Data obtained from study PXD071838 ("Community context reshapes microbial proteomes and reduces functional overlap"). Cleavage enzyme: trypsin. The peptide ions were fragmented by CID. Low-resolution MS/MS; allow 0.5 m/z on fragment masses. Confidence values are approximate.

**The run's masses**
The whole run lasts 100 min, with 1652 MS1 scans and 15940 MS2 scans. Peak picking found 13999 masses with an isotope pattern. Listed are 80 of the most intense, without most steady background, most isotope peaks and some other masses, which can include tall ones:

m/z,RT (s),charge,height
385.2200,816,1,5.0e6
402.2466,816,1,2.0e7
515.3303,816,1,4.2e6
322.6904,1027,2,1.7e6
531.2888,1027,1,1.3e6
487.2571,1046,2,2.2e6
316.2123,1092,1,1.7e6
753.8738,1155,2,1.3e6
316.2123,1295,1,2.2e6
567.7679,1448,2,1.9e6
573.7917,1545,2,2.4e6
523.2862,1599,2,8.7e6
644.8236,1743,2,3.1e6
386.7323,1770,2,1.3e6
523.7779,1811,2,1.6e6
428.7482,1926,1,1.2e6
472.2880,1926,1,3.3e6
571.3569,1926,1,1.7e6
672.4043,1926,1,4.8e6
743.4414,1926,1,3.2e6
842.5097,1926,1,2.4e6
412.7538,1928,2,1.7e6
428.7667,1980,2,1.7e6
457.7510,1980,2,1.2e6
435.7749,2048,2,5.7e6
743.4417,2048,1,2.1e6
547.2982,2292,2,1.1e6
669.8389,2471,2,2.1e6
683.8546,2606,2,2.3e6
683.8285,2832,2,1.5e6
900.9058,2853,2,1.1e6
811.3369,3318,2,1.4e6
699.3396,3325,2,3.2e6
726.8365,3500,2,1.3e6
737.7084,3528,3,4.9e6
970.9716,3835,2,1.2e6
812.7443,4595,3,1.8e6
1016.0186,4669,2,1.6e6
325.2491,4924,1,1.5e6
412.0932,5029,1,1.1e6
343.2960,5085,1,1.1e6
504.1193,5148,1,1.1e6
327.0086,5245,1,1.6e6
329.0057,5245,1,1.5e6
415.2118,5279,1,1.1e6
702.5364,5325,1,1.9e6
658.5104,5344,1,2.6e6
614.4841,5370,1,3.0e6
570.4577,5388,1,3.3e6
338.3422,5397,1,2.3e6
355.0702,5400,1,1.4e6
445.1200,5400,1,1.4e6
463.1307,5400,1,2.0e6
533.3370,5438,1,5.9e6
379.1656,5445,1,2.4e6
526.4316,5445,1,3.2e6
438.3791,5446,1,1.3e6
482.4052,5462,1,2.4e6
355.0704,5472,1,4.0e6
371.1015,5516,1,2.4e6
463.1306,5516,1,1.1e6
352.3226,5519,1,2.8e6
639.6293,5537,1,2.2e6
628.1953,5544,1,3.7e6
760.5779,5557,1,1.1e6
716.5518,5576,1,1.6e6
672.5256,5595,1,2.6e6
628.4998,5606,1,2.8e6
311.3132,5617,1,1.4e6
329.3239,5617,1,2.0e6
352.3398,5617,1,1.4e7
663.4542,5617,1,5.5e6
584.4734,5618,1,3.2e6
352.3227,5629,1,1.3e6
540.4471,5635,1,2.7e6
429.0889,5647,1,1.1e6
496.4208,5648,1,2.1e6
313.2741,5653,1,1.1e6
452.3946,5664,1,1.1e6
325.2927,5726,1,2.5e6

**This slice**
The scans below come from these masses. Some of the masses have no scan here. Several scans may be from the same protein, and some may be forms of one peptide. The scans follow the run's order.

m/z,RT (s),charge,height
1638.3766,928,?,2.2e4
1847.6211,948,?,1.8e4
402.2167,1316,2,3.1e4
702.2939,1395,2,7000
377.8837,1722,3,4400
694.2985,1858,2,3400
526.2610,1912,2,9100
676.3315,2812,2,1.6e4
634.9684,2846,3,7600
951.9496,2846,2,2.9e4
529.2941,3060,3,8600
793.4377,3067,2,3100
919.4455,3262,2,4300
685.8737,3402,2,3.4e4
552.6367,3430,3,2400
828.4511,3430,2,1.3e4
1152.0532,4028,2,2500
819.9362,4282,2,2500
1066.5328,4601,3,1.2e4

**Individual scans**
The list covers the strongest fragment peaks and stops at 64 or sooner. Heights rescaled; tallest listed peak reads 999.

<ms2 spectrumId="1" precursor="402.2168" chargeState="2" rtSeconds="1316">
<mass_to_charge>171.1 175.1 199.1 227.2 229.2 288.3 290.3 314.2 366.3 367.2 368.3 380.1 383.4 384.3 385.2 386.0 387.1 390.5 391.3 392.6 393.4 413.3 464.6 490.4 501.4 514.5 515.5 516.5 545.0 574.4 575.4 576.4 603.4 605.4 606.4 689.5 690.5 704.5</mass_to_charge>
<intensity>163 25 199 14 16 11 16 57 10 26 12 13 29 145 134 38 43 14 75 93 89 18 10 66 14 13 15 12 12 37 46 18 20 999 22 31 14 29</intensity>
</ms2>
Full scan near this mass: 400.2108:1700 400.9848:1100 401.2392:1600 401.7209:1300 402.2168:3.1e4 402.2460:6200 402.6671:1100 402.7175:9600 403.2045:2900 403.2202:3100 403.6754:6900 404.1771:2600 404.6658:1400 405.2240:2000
Assignments: y1 +R = 175.1, y3 +TD = 391.3, y4 +V = 490.4, y5 +D = 605.4, y6 +V = 704.5, b2 +VV = 199.1, b3 +D = 314.2, a2 = 171.1, y5 iso1 = 606.4
Best hit: VVDVTDR - very high
Protein: Trigger factor (tig, A0A1M6FL79, Butyrivibrio fibrisolvens)

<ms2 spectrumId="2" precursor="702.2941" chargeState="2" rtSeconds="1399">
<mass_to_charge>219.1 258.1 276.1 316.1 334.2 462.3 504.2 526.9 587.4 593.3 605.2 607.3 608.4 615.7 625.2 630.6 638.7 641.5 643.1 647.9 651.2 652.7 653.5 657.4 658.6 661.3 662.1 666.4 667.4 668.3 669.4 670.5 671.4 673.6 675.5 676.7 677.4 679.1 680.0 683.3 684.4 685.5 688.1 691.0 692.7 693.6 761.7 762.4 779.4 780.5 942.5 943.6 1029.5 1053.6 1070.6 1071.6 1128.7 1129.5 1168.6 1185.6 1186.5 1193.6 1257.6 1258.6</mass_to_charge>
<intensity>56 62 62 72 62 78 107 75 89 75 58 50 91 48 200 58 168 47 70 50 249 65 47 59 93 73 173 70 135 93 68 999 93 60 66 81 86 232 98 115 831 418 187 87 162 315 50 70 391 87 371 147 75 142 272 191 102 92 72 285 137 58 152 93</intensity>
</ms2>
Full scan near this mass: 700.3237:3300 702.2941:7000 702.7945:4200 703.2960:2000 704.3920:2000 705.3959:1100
Assignments: y2 +EK = 276.1, y4 +EV = 504.2, y5 +M(+15.99) = 651.2, y6 +Q = 779.4, y7 +Y = 942.5, y8 +Q = 1070.6, y9 +D = 1185.6, y9^2 = 593.3, b2 +M(+15.99)A = 219.1, b3 +D = 334.2, b4 +Q = 462.3, b5 +Y = 625.2, b8 +QM(+15.99)E = 1029.5, b9 +V = 1128.7, b10 +E = 1257.6, y2-18 = 258.1, y6-17 = 762.4, y8-17 = 1053.6, y9-17 = 1168.6, b3-18 = 316.1, b5-18 = 607.3, b5-17 = 608.4, p-18^2 = 693.6, y6 iso1 = 780.5, y7 iso1 = 943.6, y8 iso1 = 1071.6, y9 iso1 = 1186.5, b10 iso1 = 1258.6
Best hit: M(+15.99)ADQYQM(+15.99)EVEK - very high
Protein: Trigger factor (tig, A0A1M6FL79, Butyrivibrio fibrisolvens)

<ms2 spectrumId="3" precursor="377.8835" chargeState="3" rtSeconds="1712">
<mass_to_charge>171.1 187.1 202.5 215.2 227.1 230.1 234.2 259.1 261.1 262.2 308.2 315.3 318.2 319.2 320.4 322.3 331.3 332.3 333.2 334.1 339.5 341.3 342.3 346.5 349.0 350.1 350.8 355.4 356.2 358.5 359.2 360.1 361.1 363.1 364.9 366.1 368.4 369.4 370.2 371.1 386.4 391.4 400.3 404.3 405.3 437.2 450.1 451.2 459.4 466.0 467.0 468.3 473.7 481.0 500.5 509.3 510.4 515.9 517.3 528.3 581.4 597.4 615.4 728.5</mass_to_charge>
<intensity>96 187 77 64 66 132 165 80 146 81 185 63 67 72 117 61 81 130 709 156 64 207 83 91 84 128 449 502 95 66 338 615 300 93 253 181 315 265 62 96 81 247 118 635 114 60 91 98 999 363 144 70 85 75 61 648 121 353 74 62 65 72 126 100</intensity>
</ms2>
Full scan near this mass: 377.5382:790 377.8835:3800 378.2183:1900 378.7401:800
Assignments: y2 +SK = 234.2, y3 +V = 333.2, y4 +A = 404.3, y5 +L = 517.3, y5^2 = 259.1, y8^2 +RED = 459.4, y9^2 +L = 515.9, b2 +TL = 215.2, b3 +R = 371.1, b5 +ED = 615.4, b6 +L = 728.5, b6^2 = 364.9, b7^2 +A = 400.3, y3-18 = 315.3, b7-18^2 = 391.4, a2 = 187.1, y4 iso1 = 405.3
Best hit: TLREDLAVSK - very high
Protein: Trigger factor (tig, A0A1M6FL79, Butyrivibrio fibrisolvens)

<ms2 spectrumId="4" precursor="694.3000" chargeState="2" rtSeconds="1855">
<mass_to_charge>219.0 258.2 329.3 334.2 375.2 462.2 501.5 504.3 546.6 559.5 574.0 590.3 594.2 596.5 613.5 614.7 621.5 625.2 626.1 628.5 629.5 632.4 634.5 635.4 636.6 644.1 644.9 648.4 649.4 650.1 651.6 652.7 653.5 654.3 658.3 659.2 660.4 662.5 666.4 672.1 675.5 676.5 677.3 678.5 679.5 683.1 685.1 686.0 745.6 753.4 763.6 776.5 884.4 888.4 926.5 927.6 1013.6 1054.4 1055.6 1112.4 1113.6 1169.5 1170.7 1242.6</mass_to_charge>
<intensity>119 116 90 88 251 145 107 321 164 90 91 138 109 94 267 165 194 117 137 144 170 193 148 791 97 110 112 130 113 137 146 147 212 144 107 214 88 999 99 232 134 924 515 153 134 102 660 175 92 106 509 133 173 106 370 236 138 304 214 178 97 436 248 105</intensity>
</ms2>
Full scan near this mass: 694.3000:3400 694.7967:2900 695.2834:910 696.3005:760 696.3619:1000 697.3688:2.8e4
Compared with scan 2, the neutral mass is about 15.99 Da lighter. Recurring here: that scan's b2, b3, b4, b5 and y4. Shifted by that mass: scan 2's b8 to 1013.6, b9 to 1112.4, y5 to 635.4, y6 to 763.6, y7 to 926.5.
Assignments: y3 +VEK = 375.2, y4 +E = 504.3, y5 +M = 635.4, y6 +Q = 763.6, y7 +Y = 926.5, y8 +Q = 1054.4, y9 +D = 1169.5, b2 +M(+15.99)A = 219.0, b3 +D = 334.2, b4 +Q = 462.2, b5 +Y = 625.2, b6 +Q = 753.4, b7 +M = 884.4, b8 +E = 1013.6, b9 +V = 1112.4, y2-18 = 258.2, p-18^2 = 685.1, y5 iso1 = 636.6, y7 iso1 = 927.6, b9 iso1 = 1113.6, y9 iso1 = 1170.7
Best hit: M(+15.99)ADQYQMEVEK - very high
Protein: Trigger factor (tig, A0A1M6FL79, Butyrivibrio fibrisolvens)

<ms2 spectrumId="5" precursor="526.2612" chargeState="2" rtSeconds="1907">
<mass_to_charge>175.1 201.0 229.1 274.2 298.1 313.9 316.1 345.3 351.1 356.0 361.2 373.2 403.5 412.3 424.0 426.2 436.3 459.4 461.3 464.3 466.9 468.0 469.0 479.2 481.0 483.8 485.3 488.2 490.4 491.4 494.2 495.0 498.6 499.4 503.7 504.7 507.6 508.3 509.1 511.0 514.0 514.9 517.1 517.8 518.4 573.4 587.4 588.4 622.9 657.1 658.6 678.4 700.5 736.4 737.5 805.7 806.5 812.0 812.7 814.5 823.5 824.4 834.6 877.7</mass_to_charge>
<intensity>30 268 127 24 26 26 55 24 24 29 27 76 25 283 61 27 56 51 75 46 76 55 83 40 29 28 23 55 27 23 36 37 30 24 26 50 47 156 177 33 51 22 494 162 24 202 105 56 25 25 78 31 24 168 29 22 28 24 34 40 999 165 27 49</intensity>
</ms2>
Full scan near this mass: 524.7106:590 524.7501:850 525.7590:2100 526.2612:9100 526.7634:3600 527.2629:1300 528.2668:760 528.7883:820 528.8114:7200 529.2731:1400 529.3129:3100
Assignments: y1 +R = 175.1, y2 +V = 274.2, y3 +A = 345.3, y4 +N = 459.4, y5 +N = 573.4, y6 +Y = 736.4, y7 +S = 823.5, y7^2 = 412.3, y8^2 +I = 469.0, b2 +DI = 229.1, b3 +S = 316.1, b4 +Y = 479.2, y7-17 = 806.5, b3-18 = 298.1, b4-18 = 461.3, a2 = 201.0, p-18^2 = 517.1, y6 iso1 = 737.5, y7 iso1 = 824.4
Best hit: DISYNNAVR - very high
Protein: Uronate isomerase (uxaC, A0A1M5Z743, Butyrivibrio fibrisolvens)

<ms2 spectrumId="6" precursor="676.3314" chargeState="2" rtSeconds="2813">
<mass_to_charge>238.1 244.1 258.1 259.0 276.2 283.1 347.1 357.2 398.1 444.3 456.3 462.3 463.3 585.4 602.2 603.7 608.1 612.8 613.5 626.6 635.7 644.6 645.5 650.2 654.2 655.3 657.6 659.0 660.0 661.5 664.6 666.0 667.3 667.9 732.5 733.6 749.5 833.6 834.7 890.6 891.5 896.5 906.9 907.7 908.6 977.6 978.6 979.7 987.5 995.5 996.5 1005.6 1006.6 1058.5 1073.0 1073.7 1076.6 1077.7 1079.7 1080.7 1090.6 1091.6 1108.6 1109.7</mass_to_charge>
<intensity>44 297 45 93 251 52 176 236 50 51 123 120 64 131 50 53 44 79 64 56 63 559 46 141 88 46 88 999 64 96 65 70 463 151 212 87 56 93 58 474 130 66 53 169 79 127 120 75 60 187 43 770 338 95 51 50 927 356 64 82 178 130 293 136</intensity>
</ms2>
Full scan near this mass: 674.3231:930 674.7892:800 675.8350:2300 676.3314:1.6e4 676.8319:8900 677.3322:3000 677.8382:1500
Assignments: y2 +PK = 244.1, y3 +L = 357.2, y4 +V = 456.3, y5 +E = 585.4, y6 +F = 732.5, y7 +T = 833.6, y8 +G = 890.6, y9 +D = 1005.6, y10 +A = 1076.6, b2 +M(+15.99)Q = 276.2, b3 +A = 347.1, b4 +D = 462.3, b8 = 896.5, b9 +V = 995.5, b10 +L = 1108.6, y9-18 = 987.5, y10-18 = 1058.5, b2-18 = 258.1, b2-17 = 259.0, b4-18 = 444.3, b6-18 = 602.2, b7-18 = 749.5, b9-18 = 977.6, b10-18 = 1090.6, p-18^2 = 667.3, y6 iso1 = 733.6, y7 iso1 = 834.7, y8 iso1 = 891.5, b9 iso1 = 996.5, y9 iso1 = 1006.6, y10 iso1 = 1077.7, b10 iso1 = 1109.7
Best hit: M(+15.99)QADGTFEVLPK - very high
Protein: Small ribosomal subunit protein uS2 (rpsB, A0A1M5YT62, Butyrivibrio fibrisolvens)

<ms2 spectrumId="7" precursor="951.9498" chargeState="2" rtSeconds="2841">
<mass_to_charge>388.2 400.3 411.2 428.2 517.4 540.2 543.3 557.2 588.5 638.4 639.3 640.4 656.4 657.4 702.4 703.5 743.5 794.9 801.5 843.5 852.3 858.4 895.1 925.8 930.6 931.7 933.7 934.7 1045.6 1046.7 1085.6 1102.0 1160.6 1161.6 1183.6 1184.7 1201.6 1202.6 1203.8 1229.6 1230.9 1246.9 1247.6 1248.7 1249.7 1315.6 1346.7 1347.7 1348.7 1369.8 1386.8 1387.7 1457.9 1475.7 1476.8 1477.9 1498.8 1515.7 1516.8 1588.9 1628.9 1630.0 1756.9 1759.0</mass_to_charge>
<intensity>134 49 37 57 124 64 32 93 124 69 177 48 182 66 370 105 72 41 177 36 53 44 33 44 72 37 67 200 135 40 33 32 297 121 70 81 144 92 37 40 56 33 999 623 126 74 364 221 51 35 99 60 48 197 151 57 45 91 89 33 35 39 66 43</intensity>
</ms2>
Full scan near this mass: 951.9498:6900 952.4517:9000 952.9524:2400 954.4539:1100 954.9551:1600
Assignments: y3 +LQK = 388.2, y4 +E = 517.4, y5 +A = 588.5, y6 +N = 702.4, y7 +V = 801.5, y8 +E = 930.6, y9 +D = 1045.6, y10 +D = 1160.6, y11 +S = 1247.6, y12 +V = 1346.7, y13 +E = 1475.7, y14 +I = 1588.9, y14^2 = 794.9, b4 = 428.2, b5 +E = 557.2, b6 +V = 656.4, b7 +S = 743.5, b8 +D = 858.4, b11 +DEV = 1201.6, b12 +N = 1315.6, b13 +A = 1386.8, b14 +E = 1515.7, b15 +L = 1628.9, b16 +Q = 1756.9, y11-18 = 1229.6, y13-18 = 1457.9, b4-17 = 411.2, b5-17 = 540.2, b6-18 = 638.4, b6-17 = 639.3, b10-17 = 1085.6, b11-18 = 1183.6, b11-17 = 1184.7, b13-17 = 1369.8, b14-17 = 1498.8, a4 = 400.3, b6-17 iso1 = 640.4, b6 iso1 = 657.4, y6 iso1 = 703.5, y8 iso1 = 931.7, y9 iso1 = 1046.7, y10 iso1 = 1161.6, b11 iso1 = 1202.6, y11 iso1 = 1248.7, y12 iso1 = 1347.7, b13 iso1 = 1387.7, y13 iso1 = 1476.8, b14 iso1 = 1516.8, b15 iso1 = 1630.0
Best hit: AENIEVSDDEVNAELQK - very high
Protein: Trigger factor (tig, A0A1M6FL79, Butyrivibrio fibrisolvens)

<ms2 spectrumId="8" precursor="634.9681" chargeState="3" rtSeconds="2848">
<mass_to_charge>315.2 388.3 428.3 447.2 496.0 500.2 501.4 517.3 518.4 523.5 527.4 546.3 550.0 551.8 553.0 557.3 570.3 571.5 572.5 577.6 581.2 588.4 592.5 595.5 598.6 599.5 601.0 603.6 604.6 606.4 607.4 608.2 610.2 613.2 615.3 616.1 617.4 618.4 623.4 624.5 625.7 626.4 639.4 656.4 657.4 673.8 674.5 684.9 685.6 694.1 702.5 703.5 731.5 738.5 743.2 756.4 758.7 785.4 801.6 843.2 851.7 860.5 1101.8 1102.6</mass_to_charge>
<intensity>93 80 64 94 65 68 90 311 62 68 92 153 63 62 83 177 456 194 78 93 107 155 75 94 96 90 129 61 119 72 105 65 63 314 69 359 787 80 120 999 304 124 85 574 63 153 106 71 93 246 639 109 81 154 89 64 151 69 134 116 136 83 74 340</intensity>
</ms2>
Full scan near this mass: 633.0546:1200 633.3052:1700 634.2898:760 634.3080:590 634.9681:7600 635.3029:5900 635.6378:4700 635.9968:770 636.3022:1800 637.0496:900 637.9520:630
Same neutral mass as scan 7, in a different charge state and at about the same time. Recurring here: that scan's b4, b5, b6, y3, y4, y5, y6 and y7.
Assignments: y3 +LQK = 388.3, y4 +E = 517.3, y5 +A = 588.4, y6 +N = 702.5, y7 +V = 801.6, y9^2 +DE = 523.5, y10^2 +D = 581.2, y11^2 +S = 624.5, y12^2 +V = 673.8, y13^2 +E = 738.5, b3 +AEN = 315.2, b4 +I = 428.3, b5 +E = 557.3, b6 +V = 656.4, b10 = 1102.6, b10^2 = 551.8, b13^2 +VNA = 694.1, b14^2 +E = 758.7, b6-17 = 639.4, b11-18^2 = 592.5, b13-18^2 = 684.9, y4 iso1 = 518.4, b6 iso1 = 657.4, y6 iso1 = 703.5
Best hit: AENIEVSDDEVNAELQK - very high
Protein: Trigger factor (tig, A0A1M6FL79, Butyrivibrio fibrisolvens)

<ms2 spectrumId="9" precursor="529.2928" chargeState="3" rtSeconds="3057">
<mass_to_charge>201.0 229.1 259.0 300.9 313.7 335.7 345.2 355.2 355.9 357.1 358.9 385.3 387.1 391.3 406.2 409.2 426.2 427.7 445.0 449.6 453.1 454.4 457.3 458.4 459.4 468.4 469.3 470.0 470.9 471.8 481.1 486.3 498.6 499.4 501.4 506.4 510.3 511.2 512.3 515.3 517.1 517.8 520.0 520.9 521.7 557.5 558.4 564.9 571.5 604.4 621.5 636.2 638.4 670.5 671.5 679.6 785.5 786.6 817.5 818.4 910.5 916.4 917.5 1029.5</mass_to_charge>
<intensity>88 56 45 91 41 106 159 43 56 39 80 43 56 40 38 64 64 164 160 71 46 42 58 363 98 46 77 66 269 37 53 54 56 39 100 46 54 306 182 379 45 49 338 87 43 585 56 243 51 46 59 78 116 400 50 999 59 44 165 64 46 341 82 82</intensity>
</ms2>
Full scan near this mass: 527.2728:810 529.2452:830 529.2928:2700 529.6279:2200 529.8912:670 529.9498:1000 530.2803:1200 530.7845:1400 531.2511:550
Assignments: y3 +PTK = 345.2, y4 +I = 458.4, y5 +V = 557.5, y6 +I = 670.5, y7^2 +V = 385.3, y10^2 +DKE = 571.5, y12^2 +SE = 679.6, b2 +DL = 229.1, b7 = 817.5, b7^2 = 409.2, b8 +V = 916.4, b9 +I = 1029.5, b9^2 = 515.3, b10^2 +V = 564.9, b11^2 +I = 621.5, y6^2 or b6-18^2 = 335.7, y4 iso1 = 459.4, y5 iso1 = 558.4, y6 iso1 = 671.5, b7 iso1 = 818.4, b8 iso1 = 917.5
Best hit: DLSEDKEVIVIPTK - very high
Protein: DhaL domain-containing protein (SAMN02745229_02239, A0A1M5ZGR2, Butyrivibrio fibrisolvens)

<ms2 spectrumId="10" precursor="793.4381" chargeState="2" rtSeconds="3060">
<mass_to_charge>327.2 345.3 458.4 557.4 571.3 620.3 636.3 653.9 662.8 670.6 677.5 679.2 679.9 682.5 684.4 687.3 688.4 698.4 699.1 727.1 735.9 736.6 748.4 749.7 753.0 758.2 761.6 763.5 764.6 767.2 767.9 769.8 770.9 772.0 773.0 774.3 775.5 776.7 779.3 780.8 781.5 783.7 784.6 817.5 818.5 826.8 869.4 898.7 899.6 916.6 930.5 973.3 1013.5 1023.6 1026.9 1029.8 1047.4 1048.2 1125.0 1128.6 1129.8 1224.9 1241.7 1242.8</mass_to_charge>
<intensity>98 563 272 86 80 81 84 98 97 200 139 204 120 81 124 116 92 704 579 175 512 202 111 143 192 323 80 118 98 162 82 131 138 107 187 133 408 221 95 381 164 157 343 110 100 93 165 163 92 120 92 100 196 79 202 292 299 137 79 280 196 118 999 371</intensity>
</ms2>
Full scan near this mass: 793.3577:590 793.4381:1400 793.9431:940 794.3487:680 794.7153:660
The same neutral mass as scan 9, at another charge and at about the same time. Shared peaks include that scan's b7, b8, y3, y4, y5 and y6.
Assignments: y3 +PTK = 345.3, y4 +I = 458.4, y5 +V = 557.4, y6 +I = 670.6, y8 +EV = 898.7, y13^2 = 735.9, b6 = 688.4, b7 +E = 817.5, b8 +V = 916.6, b10 +IV = 1128.6, b11 +I = 1241.7, p-18^2 = 784.6, y8 iso1 = 899.6, b10 iso1 = 1129.8, b11 iso1 = 1242.8
Best hit: DLSEDKEVIVIPTK - very high
Protein: DhaL domain-containing protein (SAMN02745229_02239, A0A1M5ZGR2, Butyrivibrio fibrisolvens)

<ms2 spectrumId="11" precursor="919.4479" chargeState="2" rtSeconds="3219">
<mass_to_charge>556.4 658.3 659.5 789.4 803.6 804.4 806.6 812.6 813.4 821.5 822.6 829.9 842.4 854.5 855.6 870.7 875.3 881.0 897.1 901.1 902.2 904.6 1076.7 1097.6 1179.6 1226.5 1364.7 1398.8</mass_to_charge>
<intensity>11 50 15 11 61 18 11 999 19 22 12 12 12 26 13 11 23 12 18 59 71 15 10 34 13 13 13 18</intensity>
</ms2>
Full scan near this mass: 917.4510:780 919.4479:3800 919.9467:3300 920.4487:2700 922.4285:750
Assignments: y6 = 658.3, y7 +Y = 821.5, y9 +FE = 1097.6, y14^2 = 812.6, y6 iso1 = 659.5, y7 iso1 = 822.6
Best hit: TIPQTAEFEYPDGEIK - high
Protein: DhaL domain-containing protein (SAMN02745229_02239, A0A1M5ZGR2, Butyrivibrio fibrisolvens)

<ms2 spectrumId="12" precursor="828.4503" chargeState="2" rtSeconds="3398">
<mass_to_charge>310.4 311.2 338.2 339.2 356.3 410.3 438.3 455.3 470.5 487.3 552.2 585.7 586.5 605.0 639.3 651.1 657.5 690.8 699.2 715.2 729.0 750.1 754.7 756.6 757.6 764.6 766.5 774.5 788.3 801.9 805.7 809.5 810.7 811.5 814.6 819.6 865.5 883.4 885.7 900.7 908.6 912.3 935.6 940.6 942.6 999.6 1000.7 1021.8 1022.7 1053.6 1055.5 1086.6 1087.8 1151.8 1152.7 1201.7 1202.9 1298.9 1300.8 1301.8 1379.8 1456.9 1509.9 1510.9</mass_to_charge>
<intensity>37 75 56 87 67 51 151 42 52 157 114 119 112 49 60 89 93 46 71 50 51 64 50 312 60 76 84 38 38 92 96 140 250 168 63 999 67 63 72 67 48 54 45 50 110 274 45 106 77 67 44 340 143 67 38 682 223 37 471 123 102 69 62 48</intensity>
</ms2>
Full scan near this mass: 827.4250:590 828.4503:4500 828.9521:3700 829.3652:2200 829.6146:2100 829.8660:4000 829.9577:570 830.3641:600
Assignments: y4 = 487.3, y7 +GLV = 756.6, y8 +E = 885.7, y9 +G = 942.6, y10 +G = 999.6, y11 +S = 1086.6, y12 +D = 1201.7, y13 +V = 1300.8, y13^2 = 651.1, y15 +GV = 1456.9, y15^2 = 729.0, y16^2 +A = 764.6, b4 = 356.3, b5 +V = 455.3, b7 +DS = 657.5, b4-18 = 338.2, b4-17 = 339.2, b5-17 = 438.3, b6-18 = 552.2, b7-18 = 639.3, b10-17 = 883.4, b11-17 = 940.6, b12-17 = 1053.6, b13-18 = 1151.8, b15-17 = 1379.8, p-18^2 = 819.6, y7 iso1 = 757.6, y10 iso1 = 1000.7, y11 iso1 = 1087.8, y12 iso1 = 1202.9, y13 iso1 = 1301.8
Best hit: QAGVVDSGGEGLVQVLK - very high
Protein: DhaL domain-containing protein (SAMN02745229_02239, A0A1M5ZGR2, Butyrivibrio fibrisolvens)

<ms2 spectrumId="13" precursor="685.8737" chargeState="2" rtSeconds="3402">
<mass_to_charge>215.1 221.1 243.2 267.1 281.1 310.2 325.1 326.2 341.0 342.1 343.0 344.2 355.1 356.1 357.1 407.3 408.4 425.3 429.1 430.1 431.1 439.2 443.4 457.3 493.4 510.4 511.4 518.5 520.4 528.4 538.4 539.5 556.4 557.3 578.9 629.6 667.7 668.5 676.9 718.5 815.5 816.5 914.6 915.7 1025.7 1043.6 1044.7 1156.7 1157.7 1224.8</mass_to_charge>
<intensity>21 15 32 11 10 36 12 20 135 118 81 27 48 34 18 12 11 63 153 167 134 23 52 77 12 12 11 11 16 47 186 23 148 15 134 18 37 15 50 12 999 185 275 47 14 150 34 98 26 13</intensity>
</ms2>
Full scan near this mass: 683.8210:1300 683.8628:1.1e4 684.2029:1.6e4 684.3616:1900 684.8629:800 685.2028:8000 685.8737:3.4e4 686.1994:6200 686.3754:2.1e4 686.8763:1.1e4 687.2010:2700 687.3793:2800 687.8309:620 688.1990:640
Assignments: y7 = 815.5, y8 +V = 914.6, y9 +E = 1043.6, y10 +I = 1156.7, y10^2 = 578.9, b2 +LT = 215.1, b4 +IE = 457.3, b5 +V = 556.4, b3-18 = 310.2, b5-18 = 538.4, a5 = 528.4, p-18^2 = 676.9, b5-18 iso1 = 539.5, b5 iso1 = 557.3, y7 iso1 = 816.5, y8 iso1 = 915.7, y9 iso1 = 1044.7, y10 iso1 = 1157.7
Best hit: LTIEVPAEELEK - very high
Protein: Trigger factor (tig, A0A1M6FL79, Butyrivibrio fibrisolvens)

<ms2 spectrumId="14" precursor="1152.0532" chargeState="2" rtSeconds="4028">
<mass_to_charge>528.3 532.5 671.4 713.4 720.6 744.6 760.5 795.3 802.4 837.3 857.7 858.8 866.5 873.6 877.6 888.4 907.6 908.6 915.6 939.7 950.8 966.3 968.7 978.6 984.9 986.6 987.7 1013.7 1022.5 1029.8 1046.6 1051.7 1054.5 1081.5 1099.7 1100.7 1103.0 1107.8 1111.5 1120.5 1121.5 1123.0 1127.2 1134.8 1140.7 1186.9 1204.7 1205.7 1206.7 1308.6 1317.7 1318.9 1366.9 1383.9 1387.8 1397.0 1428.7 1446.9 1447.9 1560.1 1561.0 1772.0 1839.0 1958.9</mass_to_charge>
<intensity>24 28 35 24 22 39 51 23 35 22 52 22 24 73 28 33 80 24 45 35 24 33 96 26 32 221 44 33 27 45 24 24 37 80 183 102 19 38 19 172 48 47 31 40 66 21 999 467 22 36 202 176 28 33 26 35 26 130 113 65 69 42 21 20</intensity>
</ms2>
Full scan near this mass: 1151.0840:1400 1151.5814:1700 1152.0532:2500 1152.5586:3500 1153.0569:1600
Assignments: y4 = 532.5, y6 +VE = 760.5, y7 +M(+15.99) = 907.6, y8 +A = 978.6, y10 +PE = 1204.7, y11 +L = 1317.7, y12 +E = 1446.9, b5 = 528.3, b7 +SE = 744.6, b9 +IE = 986.6, b10 +L = 1099.7, b13 +PEA = 1397.0, b16 +M(+15.99)VE = 1772.0, b9-18 = 968.7, y7 iso1 = 908.6, b9 iso1 = 987.7, b10 iso1 = 1100.7, y10 iso1 = 1205.7, y11 iso1 = 1318.9, y12 iso1 = 1447.9
Best hit: ALIDDSEIELPEAM(+15.99)VETQQR - very high
Protein: Trigger factor (tig, A0A1M6FL79, Butyrivibrio fibrisolvens)

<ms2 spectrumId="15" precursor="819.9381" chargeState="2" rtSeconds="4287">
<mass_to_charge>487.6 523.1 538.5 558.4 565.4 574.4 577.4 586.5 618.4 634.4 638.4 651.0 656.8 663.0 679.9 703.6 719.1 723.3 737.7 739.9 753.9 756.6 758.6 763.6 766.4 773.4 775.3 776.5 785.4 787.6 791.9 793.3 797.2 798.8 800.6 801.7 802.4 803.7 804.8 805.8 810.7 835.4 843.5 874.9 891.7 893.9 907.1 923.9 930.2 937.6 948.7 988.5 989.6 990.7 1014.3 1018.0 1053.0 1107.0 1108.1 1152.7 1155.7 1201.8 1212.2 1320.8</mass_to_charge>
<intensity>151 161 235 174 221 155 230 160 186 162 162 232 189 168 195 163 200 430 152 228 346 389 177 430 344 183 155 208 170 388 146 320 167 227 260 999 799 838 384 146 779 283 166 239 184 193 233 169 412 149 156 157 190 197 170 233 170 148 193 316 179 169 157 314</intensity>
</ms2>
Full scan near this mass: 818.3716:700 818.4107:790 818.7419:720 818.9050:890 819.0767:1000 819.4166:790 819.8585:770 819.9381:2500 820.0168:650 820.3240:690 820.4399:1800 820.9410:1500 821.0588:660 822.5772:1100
Against scan 12, this peptide measures about 17.02 Da lighter. Recurring here: that scan's y4, y7, y12 and y13^2.
Assignments: y4 = 487.6, y5 +V = 586.5, y7 +GL = 756.6, y12 = 1201.8, y13^2 +V = 651.0, b13 = 1152.7, p-18^2 = 810.7
Best hit: (-17.03)-QAGVVDSGGEGLVQVLK - high
Protein: DhaL domain-containing protein (SAMN02745229_02239, A0A1M5ZGR2, Butyrivibrio fibrisolvens)

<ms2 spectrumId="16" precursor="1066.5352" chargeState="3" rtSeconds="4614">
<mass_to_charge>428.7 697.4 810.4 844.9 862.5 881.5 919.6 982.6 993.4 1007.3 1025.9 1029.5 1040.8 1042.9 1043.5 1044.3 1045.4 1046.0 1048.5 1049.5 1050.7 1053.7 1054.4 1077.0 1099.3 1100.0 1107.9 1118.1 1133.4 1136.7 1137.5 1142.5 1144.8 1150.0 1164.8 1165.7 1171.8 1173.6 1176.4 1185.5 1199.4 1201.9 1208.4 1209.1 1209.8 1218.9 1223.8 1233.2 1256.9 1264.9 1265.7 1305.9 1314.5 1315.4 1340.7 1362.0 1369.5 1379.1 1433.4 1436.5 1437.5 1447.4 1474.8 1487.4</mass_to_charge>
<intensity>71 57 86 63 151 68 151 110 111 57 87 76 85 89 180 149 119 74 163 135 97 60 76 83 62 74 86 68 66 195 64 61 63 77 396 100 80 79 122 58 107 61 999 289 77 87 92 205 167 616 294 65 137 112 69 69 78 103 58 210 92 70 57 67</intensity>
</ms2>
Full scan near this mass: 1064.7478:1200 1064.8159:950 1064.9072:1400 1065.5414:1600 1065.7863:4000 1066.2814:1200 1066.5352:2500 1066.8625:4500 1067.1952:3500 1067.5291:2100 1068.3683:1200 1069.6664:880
Assignments: y6 = 697.4, y7 +I = 810.4, y8 +A = 881.5, y9 +T = 982.6, y16^2 = 862.5, y18^2 +M(+15.99)N = 993.4, y20^2 +QT = 1107.9, y22^2 +GG = 1164.8, y23^2 +S = 1208.4, y24^2 +I = 1264.9, y25^2 +V = 1314.5, y26^2 +E = 1379.1, y27^2 +D = 1436.5, b15 = 1474.8, y23-18^2 = 1199.4, y17^2 or y26^3 = 919.6
Best hit: GLGVDEVISGGQTM(+15.99)NPSTDDILTAIEHVNAK - high
Protein: DhaL domain-containing protein (SAMN02745229_02239, A0A1M5ZGR2, Butyrivibrio fibrisolvens)

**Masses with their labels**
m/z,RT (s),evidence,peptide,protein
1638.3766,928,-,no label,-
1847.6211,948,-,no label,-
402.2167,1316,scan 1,VVDVTDR,tig
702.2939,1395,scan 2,M(+15.99)ADQYQM(+15.99)EVEK,tig
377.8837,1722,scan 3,TLREDLAVSK,tig
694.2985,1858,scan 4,M(+15.99)ADQYQMEVEK,tig
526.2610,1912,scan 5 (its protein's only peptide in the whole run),DISYNNAVR,uxaC (rests on one peptide)
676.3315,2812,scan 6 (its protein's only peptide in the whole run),M(+15.99)QADGTFEVLPK,rpsB (rests on one peptide)
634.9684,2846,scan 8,AENIEVSDDEVNAELQK,tig
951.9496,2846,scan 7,AENIEVSDDEVNAELQK,tig
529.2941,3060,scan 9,DLSEDKEVIVIPTK,DhaL domain-containing protein (A0A1M5ZGR2)
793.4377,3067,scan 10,DLSEDKEVIVIPTK,DhaL domain-containing protein (A0A1M5ZGR2)
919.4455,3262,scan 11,TIPQTAEFEYPDGEIK,DhaL domain-containing protein (A0A1M5ZGR2)
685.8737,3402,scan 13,LTIEVPAEELEK,tig
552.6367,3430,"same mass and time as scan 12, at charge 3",QAGVVDSGGEGLVQVLK,DhaL domain-containing protein (A0A1M5ZGR2)
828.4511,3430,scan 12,QAGVVDSGGEGLVQVLK,DhaL domain-containing protein (A0A1M5ZGR2)
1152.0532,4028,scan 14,ALIDDSEIELPEAM(+15.99)VETQQR,tig
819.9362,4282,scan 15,(-17.03)-QAGVVDSGGEGLVQVLK,DhaL domain-containing protein (A0A1M5ZGR2)
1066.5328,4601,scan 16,GLGVDEVISGGQTM(+15.99)NPSTDDILTAIEHVNAK,DhaL domain-containing protein (A0A1M5ZGR2)

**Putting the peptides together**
- Scans 1, 2, 3, 4, 7, 8, 13 and 14: 6 peptides of Trigger factor (tig, A0A1M6FL79, Butyrivibrio fibrisolvens). These scans cover residues 15-26, 152-158, 294-313, 368-395 and 407-416 of its 488 residues.
- Scans 9, 10, 11, 12, 15 and 16: 4 peptides of DhaL domain-containing protein (SAMN02745229_02239, A0A1M5ZGR2, Butyrivibrio fibrisolvens). These scans cover residues 182-198, 340-355, 414-444 and 464-477 of its 613 residues.